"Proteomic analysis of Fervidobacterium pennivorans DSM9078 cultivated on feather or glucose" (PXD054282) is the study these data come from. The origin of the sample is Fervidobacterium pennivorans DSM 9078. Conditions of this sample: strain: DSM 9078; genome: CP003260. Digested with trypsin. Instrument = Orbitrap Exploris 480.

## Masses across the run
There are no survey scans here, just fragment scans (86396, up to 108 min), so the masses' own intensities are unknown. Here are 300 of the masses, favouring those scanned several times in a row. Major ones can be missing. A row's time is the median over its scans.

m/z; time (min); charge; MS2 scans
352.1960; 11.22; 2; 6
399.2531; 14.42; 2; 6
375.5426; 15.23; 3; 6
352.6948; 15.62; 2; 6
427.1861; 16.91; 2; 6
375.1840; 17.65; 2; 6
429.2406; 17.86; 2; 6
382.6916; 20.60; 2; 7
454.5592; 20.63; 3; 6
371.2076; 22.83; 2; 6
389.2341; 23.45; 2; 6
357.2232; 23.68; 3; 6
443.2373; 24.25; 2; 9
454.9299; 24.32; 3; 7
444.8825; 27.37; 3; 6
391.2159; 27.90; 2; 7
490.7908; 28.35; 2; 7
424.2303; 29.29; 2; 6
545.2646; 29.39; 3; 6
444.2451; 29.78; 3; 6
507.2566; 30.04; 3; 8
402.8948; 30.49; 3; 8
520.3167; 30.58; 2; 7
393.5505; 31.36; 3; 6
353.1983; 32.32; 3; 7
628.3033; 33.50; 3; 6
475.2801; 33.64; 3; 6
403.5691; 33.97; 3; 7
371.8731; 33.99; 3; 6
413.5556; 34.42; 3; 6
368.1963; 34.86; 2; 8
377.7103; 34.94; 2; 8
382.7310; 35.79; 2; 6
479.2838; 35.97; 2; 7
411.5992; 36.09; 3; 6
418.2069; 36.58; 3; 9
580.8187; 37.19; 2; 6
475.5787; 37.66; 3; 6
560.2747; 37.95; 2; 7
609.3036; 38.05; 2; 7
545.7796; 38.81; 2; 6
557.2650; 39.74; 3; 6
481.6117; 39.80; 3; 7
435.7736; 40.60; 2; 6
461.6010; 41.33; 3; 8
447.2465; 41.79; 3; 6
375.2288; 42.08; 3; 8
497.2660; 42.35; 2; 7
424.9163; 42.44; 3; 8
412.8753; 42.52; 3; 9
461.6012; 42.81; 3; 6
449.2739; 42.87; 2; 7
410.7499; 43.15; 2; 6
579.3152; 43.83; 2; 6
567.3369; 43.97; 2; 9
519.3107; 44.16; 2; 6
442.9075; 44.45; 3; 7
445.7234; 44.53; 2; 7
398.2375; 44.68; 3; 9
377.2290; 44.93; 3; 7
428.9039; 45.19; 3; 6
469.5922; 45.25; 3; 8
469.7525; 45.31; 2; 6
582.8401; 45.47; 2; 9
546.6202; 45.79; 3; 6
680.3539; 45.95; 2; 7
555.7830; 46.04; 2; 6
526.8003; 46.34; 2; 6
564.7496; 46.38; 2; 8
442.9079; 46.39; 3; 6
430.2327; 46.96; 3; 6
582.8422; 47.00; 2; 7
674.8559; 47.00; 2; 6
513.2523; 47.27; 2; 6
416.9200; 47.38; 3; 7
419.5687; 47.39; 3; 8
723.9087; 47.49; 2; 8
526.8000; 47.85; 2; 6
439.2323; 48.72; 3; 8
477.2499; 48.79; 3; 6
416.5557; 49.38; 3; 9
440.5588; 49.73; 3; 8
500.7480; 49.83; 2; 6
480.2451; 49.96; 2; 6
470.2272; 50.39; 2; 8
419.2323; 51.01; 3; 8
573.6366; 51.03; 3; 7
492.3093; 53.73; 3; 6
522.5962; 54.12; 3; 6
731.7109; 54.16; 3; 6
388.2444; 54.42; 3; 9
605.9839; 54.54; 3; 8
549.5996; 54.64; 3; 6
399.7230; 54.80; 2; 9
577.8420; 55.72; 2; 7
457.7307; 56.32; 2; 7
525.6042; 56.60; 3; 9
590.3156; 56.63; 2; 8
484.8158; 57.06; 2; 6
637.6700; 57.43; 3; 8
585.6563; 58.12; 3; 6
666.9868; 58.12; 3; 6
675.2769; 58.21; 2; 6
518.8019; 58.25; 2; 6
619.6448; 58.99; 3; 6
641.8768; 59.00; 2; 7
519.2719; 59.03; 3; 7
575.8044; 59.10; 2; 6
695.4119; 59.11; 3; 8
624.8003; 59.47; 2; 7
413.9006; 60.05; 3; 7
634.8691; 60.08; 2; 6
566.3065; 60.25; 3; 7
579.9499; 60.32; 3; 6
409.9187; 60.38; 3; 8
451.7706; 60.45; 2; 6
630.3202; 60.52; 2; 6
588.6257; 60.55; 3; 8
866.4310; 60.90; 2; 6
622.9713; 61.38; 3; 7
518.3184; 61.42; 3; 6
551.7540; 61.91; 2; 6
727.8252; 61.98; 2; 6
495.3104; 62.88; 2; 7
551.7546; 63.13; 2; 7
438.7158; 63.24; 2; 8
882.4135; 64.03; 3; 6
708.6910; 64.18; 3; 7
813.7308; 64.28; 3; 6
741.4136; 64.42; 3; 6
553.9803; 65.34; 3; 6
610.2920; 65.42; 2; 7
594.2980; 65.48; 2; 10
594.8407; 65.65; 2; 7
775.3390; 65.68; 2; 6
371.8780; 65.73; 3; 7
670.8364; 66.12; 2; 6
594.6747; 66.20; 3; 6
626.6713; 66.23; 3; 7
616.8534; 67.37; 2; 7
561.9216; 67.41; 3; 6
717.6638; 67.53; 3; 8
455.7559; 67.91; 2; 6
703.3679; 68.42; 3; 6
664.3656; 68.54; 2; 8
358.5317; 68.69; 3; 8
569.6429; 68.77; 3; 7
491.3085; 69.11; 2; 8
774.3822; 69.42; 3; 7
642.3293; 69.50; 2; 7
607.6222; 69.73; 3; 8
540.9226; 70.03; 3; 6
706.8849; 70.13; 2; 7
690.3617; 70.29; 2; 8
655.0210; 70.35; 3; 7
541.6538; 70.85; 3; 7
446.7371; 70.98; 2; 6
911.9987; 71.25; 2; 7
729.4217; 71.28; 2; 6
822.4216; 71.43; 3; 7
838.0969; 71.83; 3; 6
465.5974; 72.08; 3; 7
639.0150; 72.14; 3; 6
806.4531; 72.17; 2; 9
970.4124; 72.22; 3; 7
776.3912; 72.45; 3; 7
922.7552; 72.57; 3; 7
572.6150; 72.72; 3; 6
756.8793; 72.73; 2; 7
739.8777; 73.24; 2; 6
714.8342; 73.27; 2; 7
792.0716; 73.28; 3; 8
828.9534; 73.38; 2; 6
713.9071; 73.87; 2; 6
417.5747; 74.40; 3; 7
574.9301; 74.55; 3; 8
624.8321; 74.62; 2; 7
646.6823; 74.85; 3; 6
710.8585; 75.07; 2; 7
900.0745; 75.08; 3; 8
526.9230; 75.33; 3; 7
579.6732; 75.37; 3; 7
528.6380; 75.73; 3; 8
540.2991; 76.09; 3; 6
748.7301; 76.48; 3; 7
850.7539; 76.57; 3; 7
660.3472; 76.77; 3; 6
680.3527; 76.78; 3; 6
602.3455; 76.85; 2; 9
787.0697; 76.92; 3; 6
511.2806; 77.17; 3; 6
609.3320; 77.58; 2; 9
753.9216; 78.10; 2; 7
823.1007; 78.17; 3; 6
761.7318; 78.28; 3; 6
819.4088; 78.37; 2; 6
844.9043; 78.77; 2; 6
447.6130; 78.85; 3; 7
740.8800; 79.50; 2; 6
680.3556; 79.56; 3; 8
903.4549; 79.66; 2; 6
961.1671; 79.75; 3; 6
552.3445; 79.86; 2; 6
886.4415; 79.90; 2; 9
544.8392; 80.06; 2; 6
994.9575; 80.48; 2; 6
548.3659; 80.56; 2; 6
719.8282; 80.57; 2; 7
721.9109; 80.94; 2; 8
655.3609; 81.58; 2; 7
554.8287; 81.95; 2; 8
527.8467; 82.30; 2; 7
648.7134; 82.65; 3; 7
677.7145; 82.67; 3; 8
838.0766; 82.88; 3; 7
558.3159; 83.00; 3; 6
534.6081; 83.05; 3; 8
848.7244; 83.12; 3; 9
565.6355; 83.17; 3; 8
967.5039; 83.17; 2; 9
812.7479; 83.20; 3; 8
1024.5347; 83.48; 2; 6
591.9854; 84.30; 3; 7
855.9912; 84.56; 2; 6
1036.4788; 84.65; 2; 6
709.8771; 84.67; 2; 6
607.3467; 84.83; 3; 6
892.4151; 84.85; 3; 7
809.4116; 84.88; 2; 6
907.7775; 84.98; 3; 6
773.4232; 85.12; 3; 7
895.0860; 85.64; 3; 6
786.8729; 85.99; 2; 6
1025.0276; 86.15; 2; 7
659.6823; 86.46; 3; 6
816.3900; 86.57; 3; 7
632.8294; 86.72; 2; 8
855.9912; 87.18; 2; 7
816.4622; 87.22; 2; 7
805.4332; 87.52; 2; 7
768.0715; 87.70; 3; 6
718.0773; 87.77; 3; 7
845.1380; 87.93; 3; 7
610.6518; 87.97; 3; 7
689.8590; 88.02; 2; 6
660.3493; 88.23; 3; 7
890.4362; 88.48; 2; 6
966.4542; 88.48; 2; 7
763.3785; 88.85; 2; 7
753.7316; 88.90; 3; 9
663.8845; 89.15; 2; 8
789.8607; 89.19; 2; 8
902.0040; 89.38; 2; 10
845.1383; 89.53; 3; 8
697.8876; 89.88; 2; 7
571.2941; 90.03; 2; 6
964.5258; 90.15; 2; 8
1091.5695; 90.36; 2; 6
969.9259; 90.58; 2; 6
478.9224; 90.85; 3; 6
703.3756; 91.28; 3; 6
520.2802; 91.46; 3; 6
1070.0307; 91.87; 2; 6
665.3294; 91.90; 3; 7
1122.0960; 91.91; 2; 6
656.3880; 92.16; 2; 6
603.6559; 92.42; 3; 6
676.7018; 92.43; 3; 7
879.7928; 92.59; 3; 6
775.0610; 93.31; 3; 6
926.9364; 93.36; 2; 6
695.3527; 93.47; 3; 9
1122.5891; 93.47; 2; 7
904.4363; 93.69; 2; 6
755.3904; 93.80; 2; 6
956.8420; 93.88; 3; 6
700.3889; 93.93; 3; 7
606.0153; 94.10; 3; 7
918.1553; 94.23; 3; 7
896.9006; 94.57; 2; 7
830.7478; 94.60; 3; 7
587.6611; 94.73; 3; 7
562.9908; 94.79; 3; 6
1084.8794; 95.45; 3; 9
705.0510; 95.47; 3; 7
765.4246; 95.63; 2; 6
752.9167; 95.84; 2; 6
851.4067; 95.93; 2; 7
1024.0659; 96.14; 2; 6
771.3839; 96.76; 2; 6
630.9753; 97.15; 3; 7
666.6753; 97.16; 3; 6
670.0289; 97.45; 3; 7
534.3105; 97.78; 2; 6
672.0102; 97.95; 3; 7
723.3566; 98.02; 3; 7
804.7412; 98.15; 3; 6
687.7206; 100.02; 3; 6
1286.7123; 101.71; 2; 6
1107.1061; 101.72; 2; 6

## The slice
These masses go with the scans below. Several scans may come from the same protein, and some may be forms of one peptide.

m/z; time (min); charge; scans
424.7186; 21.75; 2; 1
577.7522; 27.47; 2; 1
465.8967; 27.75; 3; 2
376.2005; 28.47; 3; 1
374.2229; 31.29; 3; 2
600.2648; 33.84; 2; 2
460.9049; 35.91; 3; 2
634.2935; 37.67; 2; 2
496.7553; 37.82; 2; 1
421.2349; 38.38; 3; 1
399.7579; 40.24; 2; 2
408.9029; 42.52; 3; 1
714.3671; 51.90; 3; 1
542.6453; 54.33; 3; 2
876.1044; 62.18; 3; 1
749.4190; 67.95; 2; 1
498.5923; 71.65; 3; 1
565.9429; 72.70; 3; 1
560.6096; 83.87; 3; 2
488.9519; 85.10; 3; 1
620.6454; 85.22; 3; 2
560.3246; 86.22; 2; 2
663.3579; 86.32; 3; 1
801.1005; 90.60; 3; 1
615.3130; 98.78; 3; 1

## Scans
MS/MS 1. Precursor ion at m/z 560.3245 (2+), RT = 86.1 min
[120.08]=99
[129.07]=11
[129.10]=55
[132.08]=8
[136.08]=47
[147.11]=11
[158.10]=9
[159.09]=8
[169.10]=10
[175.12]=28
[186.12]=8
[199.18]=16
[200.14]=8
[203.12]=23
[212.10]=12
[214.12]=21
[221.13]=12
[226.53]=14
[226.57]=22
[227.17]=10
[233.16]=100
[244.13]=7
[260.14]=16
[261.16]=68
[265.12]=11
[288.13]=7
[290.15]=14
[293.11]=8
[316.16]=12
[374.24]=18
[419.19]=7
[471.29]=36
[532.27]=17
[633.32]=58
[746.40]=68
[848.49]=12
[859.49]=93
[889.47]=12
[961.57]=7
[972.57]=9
Match: FLLLTLEDR, probability 99%
From: Domain HDIG-containing protein (Ferpe_1269, H9UCV6)
Fragment annotation: 120.08 immonium F, 175.12 y1, 199.18 internal LL-CO, 227.17 internal LL, 233.16 a2, 261.16 b2, 290.15 y2, 374.24 b3, 419.19 y3, 532.27 y4, 633.32 y5, 746.40 y6, 859.49 y7, 972.57 y8

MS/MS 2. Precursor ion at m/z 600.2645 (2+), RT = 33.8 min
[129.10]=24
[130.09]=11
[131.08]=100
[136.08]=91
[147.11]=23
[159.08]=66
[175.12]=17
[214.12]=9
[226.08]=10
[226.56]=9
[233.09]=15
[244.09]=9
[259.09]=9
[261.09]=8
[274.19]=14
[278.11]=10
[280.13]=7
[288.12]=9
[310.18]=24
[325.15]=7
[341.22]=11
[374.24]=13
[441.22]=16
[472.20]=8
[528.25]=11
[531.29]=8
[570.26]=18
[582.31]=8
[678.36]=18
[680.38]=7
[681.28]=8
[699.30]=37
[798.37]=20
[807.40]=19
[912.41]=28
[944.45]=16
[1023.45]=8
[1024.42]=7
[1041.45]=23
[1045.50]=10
Match: SAENVEEMYK, probability 99%
From: Domain HDIG-containing protein (Ferpe_1269, H9UCV6)
Fragment annotation: 129.10 y1-H2O, 130.09 y1-NH3, 131.08 a2, 136.08 immonium Y, 147.11 y1, 159.08 b2, 214.12 internal NV, 226.08 internal EN-H2O, 244.09 internal EN, 259.09 internal EE, 288.12 b3, 310.18 y2, 441.22 y3, 472.20 internal ENVE, 570.26 y4, 699.30 y5, 798.37 y6, 912.41 y7, 1023.45 y8-H2O, 1024.42 y8-NH3, 1041.45 y8

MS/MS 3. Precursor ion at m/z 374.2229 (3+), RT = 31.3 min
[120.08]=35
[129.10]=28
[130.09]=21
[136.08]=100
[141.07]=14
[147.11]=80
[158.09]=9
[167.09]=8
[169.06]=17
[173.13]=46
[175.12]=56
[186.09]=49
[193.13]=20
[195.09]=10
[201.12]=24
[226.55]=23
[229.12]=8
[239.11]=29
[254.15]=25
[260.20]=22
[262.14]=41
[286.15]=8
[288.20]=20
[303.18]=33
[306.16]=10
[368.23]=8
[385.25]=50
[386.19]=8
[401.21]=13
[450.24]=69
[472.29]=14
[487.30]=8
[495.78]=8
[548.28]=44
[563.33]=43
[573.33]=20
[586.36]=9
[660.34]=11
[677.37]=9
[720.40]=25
Match: LQVGHVVNVR, probability 35%
From: Domain HDIG-containing protein (Ferpe_1269, H9UCV6), if the peptide is right
Fragment annotation: 158.09 y1-NH3, 175.12 y1, 487.30 y4, 495.78 y9-NH3++, 586.36 y5

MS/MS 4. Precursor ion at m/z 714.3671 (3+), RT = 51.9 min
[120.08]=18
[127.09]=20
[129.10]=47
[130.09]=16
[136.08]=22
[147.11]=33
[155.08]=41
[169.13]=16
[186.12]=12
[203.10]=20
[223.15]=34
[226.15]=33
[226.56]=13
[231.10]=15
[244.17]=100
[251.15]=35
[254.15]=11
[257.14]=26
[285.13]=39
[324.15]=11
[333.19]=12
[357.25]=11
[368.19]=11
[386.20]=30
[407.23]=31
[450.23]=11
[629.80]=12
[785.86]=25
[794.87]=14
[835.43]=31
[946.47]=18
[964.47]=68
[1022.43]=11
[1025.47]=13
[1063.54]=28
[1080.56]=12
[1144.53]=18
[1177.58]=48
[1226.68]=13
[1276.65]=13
Match: HLIASHHGEFEWGSPVLPK, probability 90%
From: Domain HDIG-containing protein (Ferpe_1269, H9UCV6)
Fragment annotation: 120.08 immonium F, 129.10 y1-H2O, 130.09 y1-NH3, 147.11 y1, 223.15 a2, 226.15 y2-H2O, 244.17 y2, 251.15 b2, 357.25 y3, 629.80 b11++, 785.86 b14-H2O++, 794.87 b14++, 835.43 b8-H2O, 964.47 b9-H2O

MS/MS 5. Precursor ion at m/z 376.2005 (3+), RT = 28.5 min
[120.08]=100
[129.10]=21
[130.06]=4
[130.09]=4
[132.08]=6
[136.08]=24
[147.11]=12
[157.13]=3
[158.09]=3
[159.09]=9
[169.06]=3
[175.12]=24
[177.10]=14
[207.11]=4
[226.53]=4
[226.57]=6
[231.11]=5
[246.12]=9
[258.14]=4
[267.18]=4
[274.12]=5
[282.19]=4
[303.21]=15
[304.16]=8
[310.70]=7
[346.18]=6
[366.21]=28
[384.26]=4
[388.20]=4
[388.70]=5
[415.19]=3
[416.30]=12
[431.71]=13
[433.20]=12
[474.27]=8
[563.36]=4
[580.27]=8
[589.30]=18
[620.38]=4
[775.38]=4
Match: GKVVYFEER, probability 99%
From: Domain HDIG-containing protein (Ferpe_1269, H9UCV6)
Fragment annotation: 120.08 immonium F, 136.08 immonium Y, 158.09 y1-NH3, 175.12 y1, 267.18 b3-H2O, 304.16 y2, 384.26 b4, 415.19 y3-H2O, 433.20 y3, 580.27 y4

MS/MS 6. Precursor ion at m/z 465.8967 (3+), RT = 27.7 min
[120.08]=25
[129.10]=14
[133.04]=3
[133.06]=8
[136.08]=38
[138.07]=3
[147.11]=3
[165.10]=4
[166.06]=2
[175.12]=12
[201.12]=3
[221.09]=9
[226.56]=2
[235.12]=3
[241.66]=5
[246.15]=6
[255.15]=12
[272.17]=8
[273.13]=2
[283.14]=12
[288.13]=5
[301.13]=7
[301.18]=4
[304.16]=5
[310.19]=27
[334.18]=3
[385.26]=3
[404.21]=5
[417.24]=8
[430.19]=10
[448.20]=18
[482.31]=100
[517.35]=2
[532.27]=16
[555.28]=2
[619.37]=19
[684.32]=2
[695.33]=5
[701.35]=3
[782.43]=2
Match: KLSENEYDIER, probability 99%
From: Domain HDIG-containing protein (Ferpe_1269, H9UCV6)
Fragment annotation: 136.08 immonium Y, 175.12 y1, 304.16 y2, 417.24 y3, 532.27 y4, 555.28 b5-NH3, 684.32 b6-NH3, 695.33 y5, 701.35 b6

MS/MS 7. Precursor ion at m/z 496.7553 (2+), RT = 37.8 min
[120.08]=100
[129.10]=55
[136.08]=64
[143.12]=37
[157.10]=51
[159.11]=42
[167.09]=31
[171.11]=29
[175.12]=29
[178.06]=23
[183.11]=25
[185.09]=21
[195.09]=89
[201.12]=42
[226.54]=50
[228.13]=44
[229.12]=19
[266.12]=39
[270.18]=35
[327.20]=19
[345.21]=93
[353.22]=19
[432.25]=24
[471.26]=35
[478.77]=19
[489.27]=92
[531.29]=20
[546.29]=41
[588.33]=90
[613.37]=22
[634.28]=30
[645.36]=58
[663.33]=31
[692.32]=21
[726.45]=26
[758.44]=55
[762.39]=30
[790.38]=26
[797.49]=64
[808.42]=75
Match: SPYVEELR, probability 99%
From: Domain HDIG-containing protein (Ferpe_1269, H9UCV6)
Fragment annotation: 136.08 immonium Y, 157.10 a2, 175.12 y1, 185.09 b2, 546.29 y4, 645.36 y5, 808.42 y6
Further peaks fit a co-eluting peptide: FDKNEVGLVGSPTK (3+, m/z 497.60): 345.21 y3, 432.25 y4, 489.27 y5, 588.33 y6, 634.28 b5, 758.44 y8, 790.38 b7

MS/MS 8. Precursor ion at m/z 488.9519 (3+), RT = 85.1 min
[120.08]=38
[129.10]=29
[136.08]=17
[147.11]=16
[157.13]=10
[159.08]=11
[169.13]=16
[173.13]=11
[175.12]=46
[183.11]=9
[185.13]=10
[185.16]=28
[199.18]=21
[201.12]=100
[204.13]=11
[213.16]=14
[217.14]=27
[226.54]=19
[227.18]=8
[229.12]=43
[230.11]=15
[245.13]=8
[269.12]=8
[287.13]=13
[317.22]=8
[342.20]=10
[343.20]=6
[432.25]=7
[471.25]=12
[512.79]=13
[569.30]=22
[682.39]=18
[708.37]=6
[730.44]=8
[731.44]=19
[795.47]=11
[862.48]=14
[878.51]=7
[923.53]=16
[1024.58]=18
Match: DLLVTGALLHDIGK, probability 99%
From: Domain HDIG-containing protein (Ferpe_1269, H9UCV6)
Fragment annotation: 129.10 y1-H2O, 147.11 y1, 157.13 internal AL-CO, 159.08 internal TG, 185.13 internal AL, 185.16 internal LV-CO, 199.18 internal LL-CO, 201.12 a2, 204.13 y2, 213.16 internal LV, 227.18 internal LL, 229.12 b2, 230.11 internal TGA, 317.22 y3, 342.20 b3, 343.20 internal TGAL, 432.25 y4, 512.79 y10++, 569.30 y5, 682.39 y6, 795.47 y7, 923.53 y9, 1024.58 y10

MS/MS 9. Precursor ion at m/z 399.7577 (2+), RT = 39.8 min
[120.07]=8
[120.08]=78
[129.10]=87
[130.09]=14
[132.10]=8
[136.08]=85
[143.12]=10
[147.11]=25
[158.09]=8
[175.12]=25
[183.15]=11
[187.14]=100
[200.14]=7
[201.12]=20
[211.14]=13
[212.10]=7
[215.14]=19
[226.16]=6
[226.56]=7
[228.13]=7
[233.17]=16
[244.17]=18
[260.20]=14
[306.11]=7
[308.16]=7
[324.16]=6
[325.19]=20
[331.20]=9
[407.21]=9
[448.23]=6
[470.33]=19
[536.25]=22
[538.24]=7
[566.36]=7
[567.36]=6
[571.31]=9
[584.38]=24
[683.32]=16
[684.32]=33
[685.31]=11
Match: unassigned

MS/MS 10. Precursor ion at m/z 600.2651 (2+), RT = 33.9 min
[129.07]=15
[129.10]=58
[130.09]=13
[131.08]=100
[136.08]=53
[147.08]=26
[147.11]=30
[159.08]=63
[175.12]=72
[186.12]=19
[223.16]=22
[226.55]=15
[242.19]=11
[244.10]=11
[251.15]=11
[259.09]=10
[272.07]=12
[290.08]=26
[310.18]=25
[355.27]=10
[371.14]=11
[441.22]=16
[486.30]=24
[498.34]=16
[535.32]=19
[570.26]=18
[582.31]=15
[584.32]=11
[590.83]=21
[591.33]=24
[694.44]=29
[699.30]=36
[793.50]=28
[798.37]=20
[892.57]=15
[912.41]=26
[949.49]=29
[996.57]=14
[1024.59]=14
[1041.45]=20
Same precursor as scan 2 and at about the same time. The peaks in common include scan 2's y1, y2, y3, y4, y5, y6, y7 and y8.
Match: SAENVEEMYK, probability 99%
From: Domain HDIG-containing protein (Ferpe_1269, H9UCV6)
Fragment annotation: 129.10 y1-H2O, 130.09 y1-NH3, 131.08 a2, 136.08 immonium Y, 147.11 y1, 159.08 b2, 259.09 internal EE, 310.18 y2, 441.22 y3, 570.26 y4, 699.30 y5, 798.37 y6, 912.41 y7, 1041.45 y8

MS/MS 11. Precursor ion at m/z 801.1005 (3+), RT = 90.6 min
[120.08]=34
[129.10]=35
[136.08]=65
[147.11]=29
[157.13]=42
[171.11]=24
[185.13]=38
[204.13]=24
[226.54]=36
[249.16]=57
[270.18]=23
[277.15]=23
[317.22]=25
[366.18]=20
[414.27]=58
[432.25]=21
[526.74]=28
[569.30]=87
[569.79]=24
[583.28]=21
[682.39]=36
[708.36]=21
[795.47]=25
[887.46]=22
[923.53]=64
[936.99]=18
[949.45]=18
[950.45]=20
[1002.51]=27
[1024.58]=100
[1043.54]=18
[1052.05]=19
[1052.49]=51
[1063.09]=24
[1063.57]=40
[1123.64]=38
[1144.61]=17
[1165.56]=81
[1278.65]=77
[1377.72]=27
Relative to scan 8, the neutral mass is about 936.45 Da heavier. Recurring here: that scan's y1, y2, y3, y4, y6, y7, y9 and y10. Moved by the same mass: that scan's b2 to 1165.56 (b9 here), b3 to 1278.65 (b10 here).
Match: IYNQFDRDLLVTGALLHDIGK, probability 99%
From: Domain HDIG-containing protein (Ferpe_1269, H9UCV6)
Fragment annotation: 120.08 immonium F, 129.10 y1-H2O, 136.08 immonium Y, 147.11 y1, 157.13 internal AL-CO, 171.11 internal IG, 185.13 internal AL, 204.13 y2, 249.16 a2, 277.15 b2, 317.22 y3, 366.18 internal LHD, 432.25 y4, 526.74 b8++, 583.28 b9++, 682.39 y6, 795.47 y7, 923.53 y9, 1024.58 y10, 1123.64 y11, 1144.61 y20++, 1165.56 b9, 1278.65 b10, 1377.72 b11

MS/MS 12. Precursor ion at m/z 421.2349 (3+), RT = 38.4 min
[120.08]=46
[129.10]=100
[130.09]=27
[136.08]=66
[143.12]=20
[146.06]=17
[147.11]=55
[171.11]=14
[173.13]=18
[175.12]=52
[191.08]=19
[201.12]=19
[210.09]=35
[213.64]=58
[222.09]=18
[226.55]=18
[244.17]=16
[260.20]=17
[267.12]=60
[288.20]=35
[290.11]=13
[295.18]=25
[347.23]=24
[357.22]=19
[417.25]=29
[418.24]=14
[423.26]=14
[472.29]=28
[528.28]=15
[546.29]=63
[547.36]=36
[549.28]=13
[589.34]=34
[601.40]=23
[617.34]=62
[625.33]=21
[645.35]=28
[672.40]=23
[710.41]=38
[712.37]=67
Compared with scan 7, this peptide measures about 269.19 Da heavier. The peaks in common include scan 7's y1, y4 and y5.
Match: LRSPYVEELR, probability 99%
From: Domain HDIG-containing protein (Ferpe_1269, H9UCV6)
Fragment annotation: 136.08 immonium Y, 175.12 y1, 288.20 y2, 357.22 b3, 417.25 y3, 528.28 y4-H2O, 546.29 y4, 589.34 a5, 617.34 b5, 645.35 y5

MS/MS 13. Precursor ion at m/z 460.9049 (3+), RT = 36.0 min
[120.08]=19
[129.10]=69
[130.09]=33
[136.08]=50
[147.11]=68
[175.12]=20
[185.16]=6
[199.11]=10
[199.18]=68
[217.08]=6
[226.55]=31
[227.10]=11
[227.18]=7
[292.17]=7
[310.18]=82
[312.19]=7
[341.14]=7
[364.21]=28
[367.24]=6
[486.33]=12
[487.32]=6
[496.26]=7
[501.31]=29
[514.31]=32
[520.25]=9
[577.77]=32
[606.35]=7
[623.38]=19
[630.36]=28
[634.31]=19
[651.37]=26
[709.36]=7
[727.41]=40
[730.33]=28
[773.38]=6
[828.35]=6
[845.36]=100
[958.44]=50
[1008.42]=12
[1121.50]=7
Match: LIDTIRDEDYK, probability 99%
From: Domain HDIG-containing protein (Ferpe_1269, H9UCV6)
Fragment annotation: 129.10 y1-H2O, 130.09 y1-NH3, 136.08 immonium Y, 147.11 y1, 199.18 a2, 227.18 b2, 292.17 y2-H2O, 310.18 y2, 520.25 y8++, 577.77 y9++, 634.31 y10++
Further peaks fit a co-eluting peptide: RPIFHPENVLR (3+, m/z 459.93): 175.12 y1, 367.24 b3, 501.31 y4, 514.31 b4, 630.36 y5, 651.37 b5, 727.41 y6

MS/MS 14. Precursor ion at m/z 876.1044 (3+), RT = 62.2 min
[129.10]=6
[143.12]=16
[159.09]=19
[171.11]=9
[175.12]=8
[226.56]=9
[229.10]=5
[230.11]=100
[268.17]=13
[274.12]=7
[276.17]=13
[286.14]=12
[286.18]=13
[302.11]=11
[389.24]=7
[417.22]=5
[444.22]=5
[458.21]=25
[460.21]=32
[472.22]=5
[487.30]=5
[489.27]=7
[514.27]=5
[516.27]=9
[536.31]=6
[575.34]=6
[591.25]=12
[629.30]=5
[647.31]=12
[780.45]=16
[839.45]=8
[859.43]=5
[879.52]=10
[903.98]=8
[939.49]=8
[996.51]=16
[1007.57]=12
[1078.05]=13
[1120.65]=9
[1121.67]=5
Match: AVDWYNAEANDEKLQVGHVVNVR, probability 99%
From: Domain HDIG-containing protein (Ferpe_1269, H9UCV6)
Fragment annotation: 143.12 a2, 159.09 immonium W, 171.11 b2, 175.12 y1, 286.14 b3, 444.22 a4, 472.22 b4, 487.30 y4, 780.45 y7, 839.45 y15++, 879.52 y8, 903.98 y16++, 939.49 y17++, 996.51 y18++, 1007.57 y9, 1078.05 y19++, 1120.65 y10

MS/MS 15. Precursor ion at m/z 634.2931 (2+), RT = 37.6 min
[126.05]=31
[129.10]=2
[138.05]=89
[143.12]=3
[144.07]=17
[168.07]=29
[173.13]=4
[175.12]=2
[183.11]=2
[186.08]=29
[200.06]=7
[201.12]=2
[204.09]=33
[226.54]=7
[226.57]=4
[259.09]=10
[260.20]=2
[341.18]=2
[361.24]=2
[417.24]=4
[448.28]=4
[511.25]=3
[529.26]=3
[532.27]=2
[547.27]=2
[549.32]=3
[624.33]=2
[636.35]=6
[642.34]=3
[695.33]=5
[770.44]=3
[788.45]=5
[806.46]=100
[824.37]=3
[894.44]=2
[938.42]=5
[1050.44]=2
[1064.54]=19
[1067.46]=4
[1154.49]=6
Against scan 6, this peptide measures about 128.10 Da lighter. The peaks in common include scan 6's y1, y3, y4 and y5.
Match: LSENEYDIER, probability 90%
From: Domain HDIG-containing protein (Ferpe_1269, H9UCV6)
Fragment annotation: 173.13 a2, 175.12 y1, 183.11 b2-H2O, 201.12 b2, 417.24 y3, 532.27 y4, 695.33 y5, 824.37 y6, 938.42 y7, 1050.44 y8-NH3, 1067.46 y8, 1154.49 y9

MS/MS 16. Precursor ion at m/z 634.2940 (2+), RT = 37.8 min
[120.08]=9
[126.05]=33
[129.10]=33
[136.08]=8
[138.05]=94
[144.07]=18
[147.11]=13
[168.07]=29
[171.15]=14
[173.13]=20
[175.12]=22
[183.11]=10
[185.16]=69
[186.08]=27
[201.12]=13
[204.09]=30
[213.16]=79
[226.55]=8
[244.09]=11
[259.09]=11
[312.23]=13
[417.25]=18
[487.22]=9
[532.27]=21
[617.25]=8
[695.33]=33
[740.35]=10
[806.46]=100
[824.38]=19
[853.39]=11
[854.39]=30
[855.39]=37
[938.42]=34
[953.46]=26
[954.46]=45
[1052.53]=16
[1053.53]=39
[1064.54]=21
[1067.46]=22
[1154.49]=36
The same precursor as scan 15 and at about the same time. Recurring here: scan 15's y1, y3, y4, y5, y6, y7, y8 and y9.
Match: LSENEYDIER, probability 99%
From: Domain HDIG-containing protein (Ferpe_1269, H9UCV6)
Fragment annotation: 136.08 immonium Y, 173.13 a2, 175.12 y1, 183.11 b2-H2O, 201.12 b2, 417.25 y3, 532.27 y4, 695.33 y5, 824.38 y6, 938.42 y7, 1067.46 y8, 1154.49 y9

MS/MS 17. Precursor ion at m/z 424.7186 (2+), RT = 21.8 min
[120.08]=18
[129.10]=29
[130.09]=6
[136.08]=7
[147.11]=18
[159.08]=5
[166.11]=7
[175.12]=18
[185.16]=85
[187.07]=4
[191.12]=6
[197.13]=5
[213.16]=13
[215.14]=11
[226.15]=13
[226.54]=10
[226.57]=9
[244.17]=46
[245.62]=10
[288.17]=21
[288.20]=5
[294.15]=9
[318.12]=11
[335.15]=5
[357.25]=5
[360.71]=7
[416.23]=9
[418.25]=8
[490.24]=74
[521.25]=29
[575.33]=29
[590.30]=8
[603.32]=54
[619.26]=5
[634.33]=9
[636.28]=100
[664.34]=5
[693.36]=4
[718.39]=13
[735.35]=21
Match: LVDSVC(cam)R, probability 99%
From: Domain HDIG-containing protein (Ferpe_1269, H9UCV6)
Fragment annotation: 175.12 y1, 185.16 a2, 213.16 b2, 318.12 y2-NH3, 335.15 y2, 521.25 y4, 619.26 y5-NH3, 636.28 y5, 735.35 y6

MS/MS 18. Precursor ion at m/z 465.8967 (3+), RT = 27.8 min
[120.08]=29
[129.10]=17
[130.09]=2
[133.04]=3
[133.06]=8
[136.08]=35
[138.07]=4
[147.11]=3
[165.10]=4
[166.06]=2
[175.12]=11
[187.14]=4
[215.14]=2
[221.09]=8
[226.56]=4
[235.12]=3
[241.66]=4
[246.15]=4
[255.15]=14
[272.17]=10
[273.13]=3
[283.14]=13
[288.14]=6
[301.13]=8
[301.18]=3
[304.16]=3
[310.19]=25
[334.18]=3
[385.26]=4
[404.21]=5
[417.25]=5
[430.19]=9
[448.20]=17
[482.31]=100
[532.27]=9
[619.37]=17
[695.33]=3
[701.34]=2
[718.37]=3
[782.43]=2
The same precursor as scan 6 and at about the same time. The peaks in common include scan 6's b6, y1, y2, y3, y4 and y5.
Match: KLSENEYDIER, probability 99%
From: Domain HDIG-containing protein (Ferpe_1269, H9UCV6)
Fragment annotation: 136.08 immonium Y, 175.12 y1, 304.16 y2, 417.25 y3, 532.27 y4, 695.33 y5, 701.34 b6

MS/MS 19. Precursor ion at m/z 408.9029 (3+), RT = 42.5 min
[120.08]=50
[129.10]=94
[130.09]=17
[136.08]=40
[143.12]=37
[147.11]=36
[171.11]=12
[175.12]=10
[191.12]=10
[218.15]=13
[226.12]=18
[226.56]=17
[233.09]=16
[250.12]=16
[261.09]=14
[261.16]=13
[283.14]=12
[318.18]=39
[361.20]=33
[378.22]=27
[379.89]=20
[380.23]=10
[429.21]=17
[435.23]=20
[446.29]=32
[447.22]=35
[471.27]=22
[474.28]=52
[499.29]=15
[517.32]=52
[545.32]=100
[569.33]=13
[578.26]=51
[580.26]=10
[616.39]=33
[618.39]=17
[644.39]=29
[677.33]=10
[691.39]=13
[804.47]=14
Match: GGLLEHSLTVAK, probability 90%
From: Domain HDIG-containing protein (Ferpe_1269, H9UCV6)
Fragment annotation: 129.10 y1-H2O, 130.09 y1-NH3, 147.11 y1, 218.15 y2, 378.22 y7++, 499.29 y9++, 618.39 y6

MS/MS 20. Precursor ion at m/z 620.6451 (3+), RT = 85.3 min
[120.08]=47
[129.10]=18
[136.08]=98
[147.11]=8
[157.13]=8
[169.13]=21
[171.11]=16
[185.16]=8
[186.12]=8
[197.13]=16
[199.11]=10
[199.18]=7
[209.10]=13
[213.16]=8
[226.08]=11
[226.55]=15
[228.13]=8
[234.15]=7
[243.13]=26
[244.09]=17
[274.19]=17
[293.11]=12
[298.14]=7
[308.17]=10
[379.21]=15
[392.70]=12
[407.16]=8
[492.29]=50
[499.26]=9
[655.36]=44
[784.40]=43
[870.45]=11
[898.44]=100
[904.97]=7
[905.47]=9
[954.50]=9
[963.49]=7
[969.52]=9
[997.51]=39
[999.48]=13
Match: TPEALVLHFIENM(ox)DSK, probability 60%
From: Domain HDIG-containing protein (Ferpe_1269, H9UCV6), if the peptide is right
Fragment annotation: 120.08 immonium F, 129.10 y1-H2O, 147.11 y1, 171.11 a2, 199.11 b2, 234.15 y2

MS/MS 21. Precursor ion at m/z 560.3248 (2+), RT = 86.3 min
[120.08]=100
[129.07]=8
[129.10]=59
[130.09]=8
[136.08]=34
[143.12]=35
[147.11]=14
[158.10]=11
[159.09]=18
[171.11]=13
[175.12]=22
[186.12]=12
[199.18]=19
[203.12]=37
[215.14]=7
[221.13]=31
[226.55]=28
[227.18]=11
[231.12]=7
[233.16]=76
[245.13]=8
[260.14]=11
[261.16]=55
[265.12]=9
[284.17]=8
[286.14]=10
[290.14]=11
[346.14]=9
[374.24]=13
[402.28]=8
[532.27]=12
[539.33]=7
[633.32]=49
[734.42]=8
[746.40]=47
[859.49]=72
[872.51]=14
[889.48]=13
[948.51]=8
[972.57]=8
Same precursor as scan 1 and at about the same time. The peaks in common include scan 1's b3, y1, y2, y4, y5, y6, y7 and y8.
Match: FLLLTLEDR, probability 99%
From: Domain HDIG-containing protein (Ferpe_1269, H9UCV6)
Fragment annotation: 120.08 immonium F, 175.12 y1, 199.18 internal LL-CO, 215.14 internal LT, 227.18 internal LL, 233.16 a2, 261.16 b2, 290.14 y2, 374.24 b3, 532.27 y4, 633.32 y5, 746.40 y6, 859.49 y7, 972.57 y8

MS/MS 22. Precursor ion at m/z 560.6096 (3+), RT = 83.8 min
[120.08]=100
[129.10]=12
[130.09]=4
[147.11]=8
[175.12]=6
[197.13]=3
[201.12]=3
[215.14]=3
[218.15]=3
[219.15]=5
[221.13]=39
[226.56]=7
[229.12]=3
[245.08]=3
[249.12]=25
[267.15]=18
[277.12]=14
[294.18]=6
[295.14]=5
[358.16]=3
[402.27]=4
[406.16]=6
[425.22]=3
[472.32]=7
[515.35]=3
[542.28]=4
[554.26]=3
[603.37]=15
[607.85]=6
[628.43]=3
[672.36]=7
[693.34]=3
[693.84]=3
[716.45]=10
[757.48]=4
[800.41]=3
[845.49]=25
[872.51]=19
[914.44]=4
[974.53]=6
Match: FFVEDKNFVEMFK, probability 99%
From: Domain HDIG-containing protein (Ferpe_1269, H9UCV6)
Fragment annotation: 120.08 immonium F, 129.10 y1-H2O, 130.09 y1-NH3, 147.11 y1, 267.15 a2, 294.18 y2, 295.14 b2, 425.22 y3, 554.26 y4, 693.34 y11++, 693.84 y11++ 13C, 800.41 y6, 914.44 y7
Further peaks fit a co-eluting peptide: FEEIMALIR (2+, m/z 561.30): 175.12 y1, 277.12 b2, 406.16 b3, 472.32 y4, 603.37 y5, 716.45 y6, 845.49 y7, 974.53 y8

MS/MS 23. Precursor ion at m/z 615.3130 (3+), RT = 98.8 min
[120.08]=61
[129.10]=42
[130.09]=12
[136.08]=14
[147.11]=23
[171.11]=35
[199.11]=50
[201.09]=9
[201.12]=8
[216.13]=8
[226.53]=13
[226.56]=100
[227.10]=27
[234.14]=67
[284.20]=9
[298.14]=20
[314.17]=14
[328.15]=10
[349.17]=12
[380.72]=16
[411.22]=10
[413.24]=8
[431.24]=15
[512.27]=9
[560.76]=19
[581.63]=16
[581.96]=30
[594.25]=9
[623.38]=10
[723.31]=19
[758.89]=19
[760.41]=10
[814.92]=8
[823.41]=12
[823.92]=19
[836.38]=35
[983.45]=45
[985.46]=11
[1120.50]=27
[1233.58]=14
Match: TPEALVLHFIENMDSK, probability 99%
From: Domain HDIG-containing protein (Ferpe_1269, H9UCV6)
Fragment annotation: 120.08 immonium F, 129.10 y1-H2O, 130.09 y1-NH3, 147.11 y1, 171.11 a2, 199.11 b2, 201.09 internal EA, 216.13 y2-H2O, 227.10 internal PE, 234.14 y2, 284.20 internal ALV, 298.14 internal PEA, 314.17 internal EAL, 328.15 b3, 349.17 y3, 411.22 internal PEAL, 413.24 internal EALV, 431.24 b8++, 512.27 b5, 560.76 y9++, 581.63 y15+++, 581.96 y15+++ 13C, 594.25 y5, 623.38 internal PEALVL, 723.31 y6, 758.89 y13++, 823.41 y14++, 823.92 y14++ 13C, 836.38 y7, 983.45 y8, 1120.50 y9, 1233.58 y10

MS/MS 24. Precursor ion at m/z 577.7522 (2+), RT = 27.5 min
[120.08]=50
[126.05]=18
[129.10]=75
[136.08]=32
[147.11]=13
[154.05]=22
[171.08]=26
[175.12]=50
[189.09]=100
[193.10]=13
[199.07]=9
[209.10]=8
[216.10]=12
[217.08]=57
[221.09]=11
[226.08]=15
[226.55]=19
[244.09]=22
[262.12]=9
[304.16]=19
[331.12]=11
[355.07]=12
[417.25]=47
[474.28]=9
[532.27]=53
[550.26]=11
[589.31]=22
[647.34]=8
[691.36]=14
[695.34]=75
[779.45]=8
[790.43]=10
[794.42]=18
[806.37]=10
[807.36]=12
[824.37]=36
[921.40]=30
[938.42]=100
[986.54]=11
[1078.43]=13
Relative to scan 15, the neutral mass is about 113.08 Da lighter. The peaks in common include scan 15's y1, y3, y4, y5, y6 and y7.
Match: SENEYDIER, probability 99%
From: Domain HDIG-containing protein (Ferpe_1269, H9UCV6)
Fragment annotation: 136.08 immonium Y, 175.12 y1, 189.09 a2, 199.07 b2-H2O, 216.10 internal EN-CO, 217.08 b2, 226.08 internal EN-H2O, 244.09 internal EN, 304.16 y2, 331.12 b3, 417.25 y3, 532.27 y4, 695.34 y5, 806.37 y6-H2O, 824.37 y6, 921.40 y7-NH3, 938.42 y7

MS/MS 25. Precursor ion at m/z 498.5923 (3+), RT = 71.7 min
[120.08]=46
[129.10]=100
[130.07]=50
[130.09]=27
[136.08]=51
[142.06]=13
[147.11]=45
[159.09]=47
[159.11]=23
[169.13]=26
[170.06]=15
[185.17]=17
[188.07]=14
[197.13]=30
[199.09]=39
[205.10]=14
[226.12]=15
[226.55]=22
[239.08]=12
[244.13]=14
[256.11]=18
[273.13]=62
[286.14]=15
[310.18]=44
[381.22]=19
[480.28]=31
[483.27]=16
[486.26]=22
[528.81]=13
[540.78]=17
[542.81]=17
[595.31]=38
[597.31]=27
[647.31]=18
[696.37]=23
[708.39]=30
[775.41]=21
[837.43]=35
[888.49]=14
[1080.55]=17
Match: NWIDKEIDGIYK, probability 99%
From: Domain HDIG-containing protein (Ferpe_1269, H9UCV6)
Fragment annotation: 129.10 y1-H2O, 130.09 y1-NH3, 136.08 immonium Y, 147.11 y1, 159.09 immonium W, 244.13 internal DK, 273.13 a2, 286.14 internal IDG, 310.18 y2, 480.28 y4, 483.27 y8++, 540.78 y9++, 595.31 y5, 708.39 y6, 837.43 y7, 1080.55 y9

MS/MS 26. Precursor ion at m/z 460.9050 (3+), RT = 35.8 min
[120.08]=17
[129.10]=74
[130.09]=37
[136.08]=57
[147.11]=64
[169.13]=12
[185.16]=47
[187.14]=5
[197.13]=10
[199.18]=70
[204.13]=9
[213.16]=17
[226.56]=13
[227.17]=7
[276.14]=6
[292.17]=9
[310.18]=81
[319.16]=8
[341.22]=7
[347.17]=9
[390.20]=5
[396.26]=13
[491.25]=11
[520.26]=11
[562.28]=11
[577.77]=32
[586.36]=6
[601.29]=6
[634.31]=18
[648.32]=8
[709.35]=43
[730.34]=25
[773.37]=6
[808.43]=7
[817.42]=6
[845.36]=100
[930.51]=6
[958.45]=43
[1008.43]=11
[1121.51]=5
Same precursor as scan 13 and at about the same time. The peaks in common include that scan's b2, y1, y2, y8++, y9++ and y10++.
Match: LIDTIRDEDYK, probability 99%
From: Domain HDIG-containing protein (Ferpe_1269, H9UCV6)
Fragment annotation: 129.10 y1-H2O, 130.09 y1-NH3, 136.08 immonium Y, 147.11 y1, 199.18 a2, 227.17 b2, 292.17 y2-H2O, 310.18 y2, 347.17 y8+++, 520.26 y8++, 577.77 y9++, 634.31 y10++
Further peaks fit a co-eluting peptide: IVFATADGK (2+, m/z 461.25): 204.13 y2, 213.16 b2, 319.16 y3, 390.20 y4, 491.25 y5, 562.28 y6, 709.35 y7

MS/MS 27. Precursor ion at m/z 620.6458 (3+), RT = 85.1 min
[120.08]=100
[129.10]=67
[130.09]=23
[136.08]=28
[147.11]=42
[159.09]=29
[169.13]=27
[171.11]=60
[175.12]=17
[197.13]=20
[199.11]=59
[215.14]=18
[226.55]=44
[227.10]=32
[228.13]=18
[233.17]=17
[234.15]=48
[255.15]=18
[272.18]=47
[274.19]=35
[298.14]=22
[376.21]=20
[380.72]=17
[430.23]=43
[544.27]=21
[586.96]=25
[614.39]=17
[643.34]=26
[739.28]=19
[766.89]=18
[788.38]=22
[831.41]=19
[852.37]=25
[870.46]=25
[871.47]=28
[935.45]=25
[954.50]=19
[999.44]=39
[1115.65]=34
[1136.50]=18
Against scan 23, the neutral mass is about 16.00 Da heavier. Recurring here: scan 23's b2, y1 and y2. Shifted by that mass, divided by the ion's charge: scan 23's y7 to 852.37, y8 to 999.44, y9 to 1136.50, y13++ to 766.89, y14++ to 831.41.
Match: TPEALVLHFIENM(ox)DSK, probability 99%
From: Domain HDIG-containing protein (Ferpe_1269, H9UCV6)
Fragment annotation: 120.08 immonium F, 129.10 y1-H2O, 130.09 y1-NH3, 147.11 y1, 171.11 a2, 199.11 b2, 234.15 y2, 298.14 internal PEA, 586.96 y15+++, 739.28 y6, 766.89 y13++, 788.38 y7-CH4SO, 831.41 y14++, 852.37 y7, 935.45 y8-CH4SO, 999.44 y8, 1136.50 y9

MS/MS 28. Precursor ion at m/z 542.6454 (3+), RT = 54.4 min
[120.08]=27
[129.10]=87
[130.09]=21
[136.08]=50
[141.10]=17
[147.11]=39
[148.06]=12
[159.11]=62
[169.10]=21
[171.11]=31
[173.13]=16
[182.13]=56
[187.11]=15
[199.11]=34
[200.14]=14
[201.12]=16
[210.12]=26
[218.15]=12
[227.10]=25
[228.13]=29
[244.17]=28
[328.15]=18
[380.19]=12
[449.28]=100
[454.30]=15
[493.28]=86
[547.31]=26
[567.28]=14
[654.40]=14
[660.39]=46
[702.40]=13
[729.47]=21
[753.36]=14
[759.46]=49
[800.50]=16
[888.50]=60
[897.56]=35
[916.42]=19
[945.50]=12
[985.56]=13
Match: VQINILNEQDAIKK, probability 60%
From: Domain HDIG-containing protein (Ferpe_1269, H9UCV6), if the peptide is right
Fragment annotation: 129.10 y1-H2O, 130.09 y1-NH3, 147.11 y1, 200.14 a2, 210.12 b2-H2O, 228.13 b2, 945.50 y8

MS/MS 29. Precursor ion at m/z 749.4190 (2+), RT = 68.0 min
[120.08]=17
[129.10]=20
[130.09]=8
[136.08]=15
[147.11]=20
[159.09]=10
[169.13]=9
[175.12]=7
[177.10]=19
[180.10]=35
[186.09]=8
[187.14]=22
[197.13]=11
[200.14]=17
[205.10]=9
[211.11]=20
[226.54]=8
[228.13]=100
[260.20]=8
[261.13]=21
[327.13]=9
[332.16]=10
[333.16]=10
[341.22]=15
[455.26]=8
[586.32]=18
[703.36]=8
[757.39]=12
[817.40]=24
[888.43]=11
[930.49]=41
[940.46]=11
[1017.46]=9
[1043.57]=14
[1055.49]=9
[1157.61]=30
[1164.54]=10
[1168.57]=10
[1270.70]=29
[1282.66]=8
Match: VQINILNEQDAIK, probability 99%
From: Domain HDIG-containing protein (Ferpe_1269, H9UCV6)
Fragment annotation: 129.10 y1-H2O, 130.09 y1-NH3, 147.11 y1, 200.14 a2, 211.11 b2-NH3, 228.13 b2, 260.20 y2, 341.22 b3, 455.26 b4, 703.36 y6, 817.40 y7, 930.49 y8, 1043.57 y9, 1157.61 y10, 1270.70 y11
Further peaks fit a co-eluting peptide: IM(ox)AWANMLQIDGAHNANASAK (3+, m/z 748.36): 261.13 b2, 332.16 b3, 940.46 y10, 1055.49 y11, 1168.57 y12

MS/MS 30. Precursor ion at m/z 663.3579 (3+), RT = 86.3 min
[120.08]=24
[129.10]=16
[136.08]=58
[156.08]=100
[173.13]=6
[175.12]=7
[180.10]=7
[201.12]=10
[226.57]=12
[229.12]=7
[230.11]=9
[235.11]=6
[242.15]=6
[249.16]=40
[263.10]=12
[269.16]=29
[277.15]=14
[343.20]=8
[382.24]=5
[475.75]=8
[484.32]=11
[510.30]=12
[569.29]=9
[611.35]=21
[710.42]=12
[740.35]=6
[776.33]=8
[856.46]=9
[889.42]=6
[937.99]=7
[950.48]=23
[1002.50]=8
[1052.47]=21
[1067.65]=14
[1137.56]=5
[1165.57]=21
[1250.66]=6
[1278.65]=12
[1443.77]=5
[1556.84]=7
Relative to scan 11, this peptide measures about 413.23 Da lighter. Recurring here: that scan's b2, b9 and b10. Shifted by that mass: that scan's y6 to 269.16 (y2 here), y7 to 382.24 (y3 here), y9 to 510.30 (y5 here), y10 to 611.35 (y6 here), y11 to 710.42 (y7 here).
Match: IYNQFDRDLLVTGALLH, probability 99%
From: Domain HDIG-containing protein (Ferpe_1269, H9UCV6)
Fragment annotation: 120.08 immonium F, 136.08 immonium Y, 156.08 y1, 173.13 internal VT-CO, 201.12 internal VT, 229.12 internal DL, 230.11 internal TGA, 235.11 internal FD-CO, 242.15 internal GAL, 249.16 a2, 263.10 internal FD, 269.16 y2, 277.15 b2, 343.20 internal TGAL, 382.24 y3, 510.30 y5, 611.35 y6, 710.42 y7, 856.46 y15++, 937.99 y16++, 1052.47 b8, 1165.57 b9, 1250.66 a10, 1278.65 b10

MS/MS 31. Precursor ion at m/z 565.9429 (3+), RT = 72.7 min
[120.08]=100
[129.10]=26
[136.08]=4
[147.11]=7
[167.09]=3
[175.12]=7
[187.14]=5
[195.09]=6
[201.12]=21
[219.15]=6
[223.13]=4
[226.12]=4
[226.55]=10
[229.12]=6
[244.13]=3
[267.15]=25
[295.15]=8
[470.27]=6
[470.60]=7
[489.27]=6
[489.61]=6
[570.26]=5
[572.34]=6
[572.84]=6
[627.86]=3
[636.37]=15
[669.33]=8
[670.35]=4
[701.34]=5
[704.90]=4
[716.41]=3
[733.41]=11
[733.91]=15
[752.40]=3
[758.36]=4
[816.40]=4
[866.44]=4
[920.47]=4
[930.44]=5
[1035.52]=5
Compared with scan 22, this peptide measures about 16.00 Da heavier. The peaks in common include scan 22's b2 and y1. Moved by the same mass, divided by the ion's charge: scan 22's y4 to 570.26, y6 to 816.40, y7 to 930.44, y11++ to 701.34.
Match: FFVEDKNFVEM(ox)FK, probability 99%
From: Domain HDIG-containing protein (Ferpe_1269, H9UCV6)
Fragment annotation: 120.08 immonium F, 129.10 y1-H2O, 147.11 y1, 201.12 internal VE-CO, 229.12 internal VE, 244.13 internal DK, 267.15 a2, 295.15 b2, 570.26 y4, 669.33 y5, 701.34 y11++, 816.40 y6, 866.44 y7-CH4SO, 930.44 y7

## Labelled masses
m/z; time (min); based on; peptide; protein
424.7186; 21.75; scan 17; LVDSVC(cam)R; Domain HDIG-containing protein (H9UCV6)
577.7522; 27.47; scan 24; SENEYDIER; Domain HDIG-containing protein (H9UCV6)
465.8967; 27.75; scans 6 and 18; KLSENEYDIER; Domain HDIG-containing protein (H9UCV6)
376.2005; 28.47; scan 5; GKVVYFEER; Domain HDIG-containing protein (H9UCV6)
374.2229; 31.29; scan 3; LQVGHVVNVR (only a guess); Domain HDIG-containing protein (H9UCV6), if the peptide is right
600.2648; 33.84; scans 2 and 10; SAENVEEMYK; Domain HDIG-containing protein (H9UCV6)
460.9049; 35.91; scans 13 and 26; LIDTIRDEDYK; Domain HDIG-containing protein (H9UCV6)
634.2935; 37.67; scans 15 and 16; LSENEYDIER; Domain HDIG-containing protein (H9UCV6)
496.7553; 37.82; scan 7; SPYVEELR; Domain HDIG-containing protein (H9UCV6)
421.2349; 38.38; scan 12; LRSPYVEELR; Domain HDIG-containing protein (H9UCV6)
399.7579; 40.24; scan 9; unlabelled; -
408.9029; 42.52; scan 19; GGLLEHSLTVAK; Domain HDIG-containing protein (H9UCV6)
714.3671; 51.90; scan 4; HLIASHHGEFEWGSPVLPK; Domain HDIG-containing protein (H9UCV6)
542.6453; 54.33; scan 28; VQINILNEQDAIKK (uncertain); Domain HDIG-containing protein (H9UCV6), if the peptide is right
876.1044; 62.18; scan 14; AVDWYNAEANDEKLQVGHVVNVR; Domain HDIG-containing protein (H9UCV6)
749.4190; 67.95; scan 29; VQINILNEQDAIK; Domain HDIG-containing protein (H9UCV6)
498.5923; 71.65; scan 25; NWIDKEIDGIYK; Domain HDIG-containing protein (H9UCV6)
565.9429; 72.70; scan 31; FFVEDKNFVEM(ox)FK; Domain HDIG-containing protein (H9UCV6)
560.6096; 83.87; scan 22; FFVEDKNFVEMFK; Domain HDIG-containing protein (H9UCV6)
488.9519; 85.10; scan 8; DLLVTGALLHDIGK; Domain HDIG-containing protein (H9UCV6)
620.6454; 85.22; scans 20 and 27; TPEALVLHFIENM(ox)DSK; Domain HDIG-containing protein (H9UCV6)
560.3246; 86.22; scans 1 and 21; FLLLTLEDR; Domain HDIG-containing protein (H9UCV6)
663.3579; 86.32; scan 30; IYNQFDRDLLVTGALLH; Domain HDIG-containing protein (H9UCV6)
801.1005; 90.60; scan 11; IYNQFDRDLLVTGALLHDIGK; Domain HDIG-containing protein (H9UCV6)
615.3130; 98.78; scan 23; TPEALVLHFIENMDSK; Domain HDIG-containing protein (H9UCV6)

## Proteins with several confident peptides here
- Scans 1, 2, 4, 5, 6, 7, 8, 10, 11, 12, 13, 14, 15, 16, 17, 18, 19, 21, 22, 23, 24, 25, 26, 27, 29, 30 and 31: 20 peptides of Domain HDIG-containing protein (Ferpe_1269, H9UCV6). These scans cover residues 11-32, 47-55, 61-116, 120-129, 134-144, 150-162, 176-215 and 262-296 of its 327 residues. Scans 3, 20 and 28 may belong here too.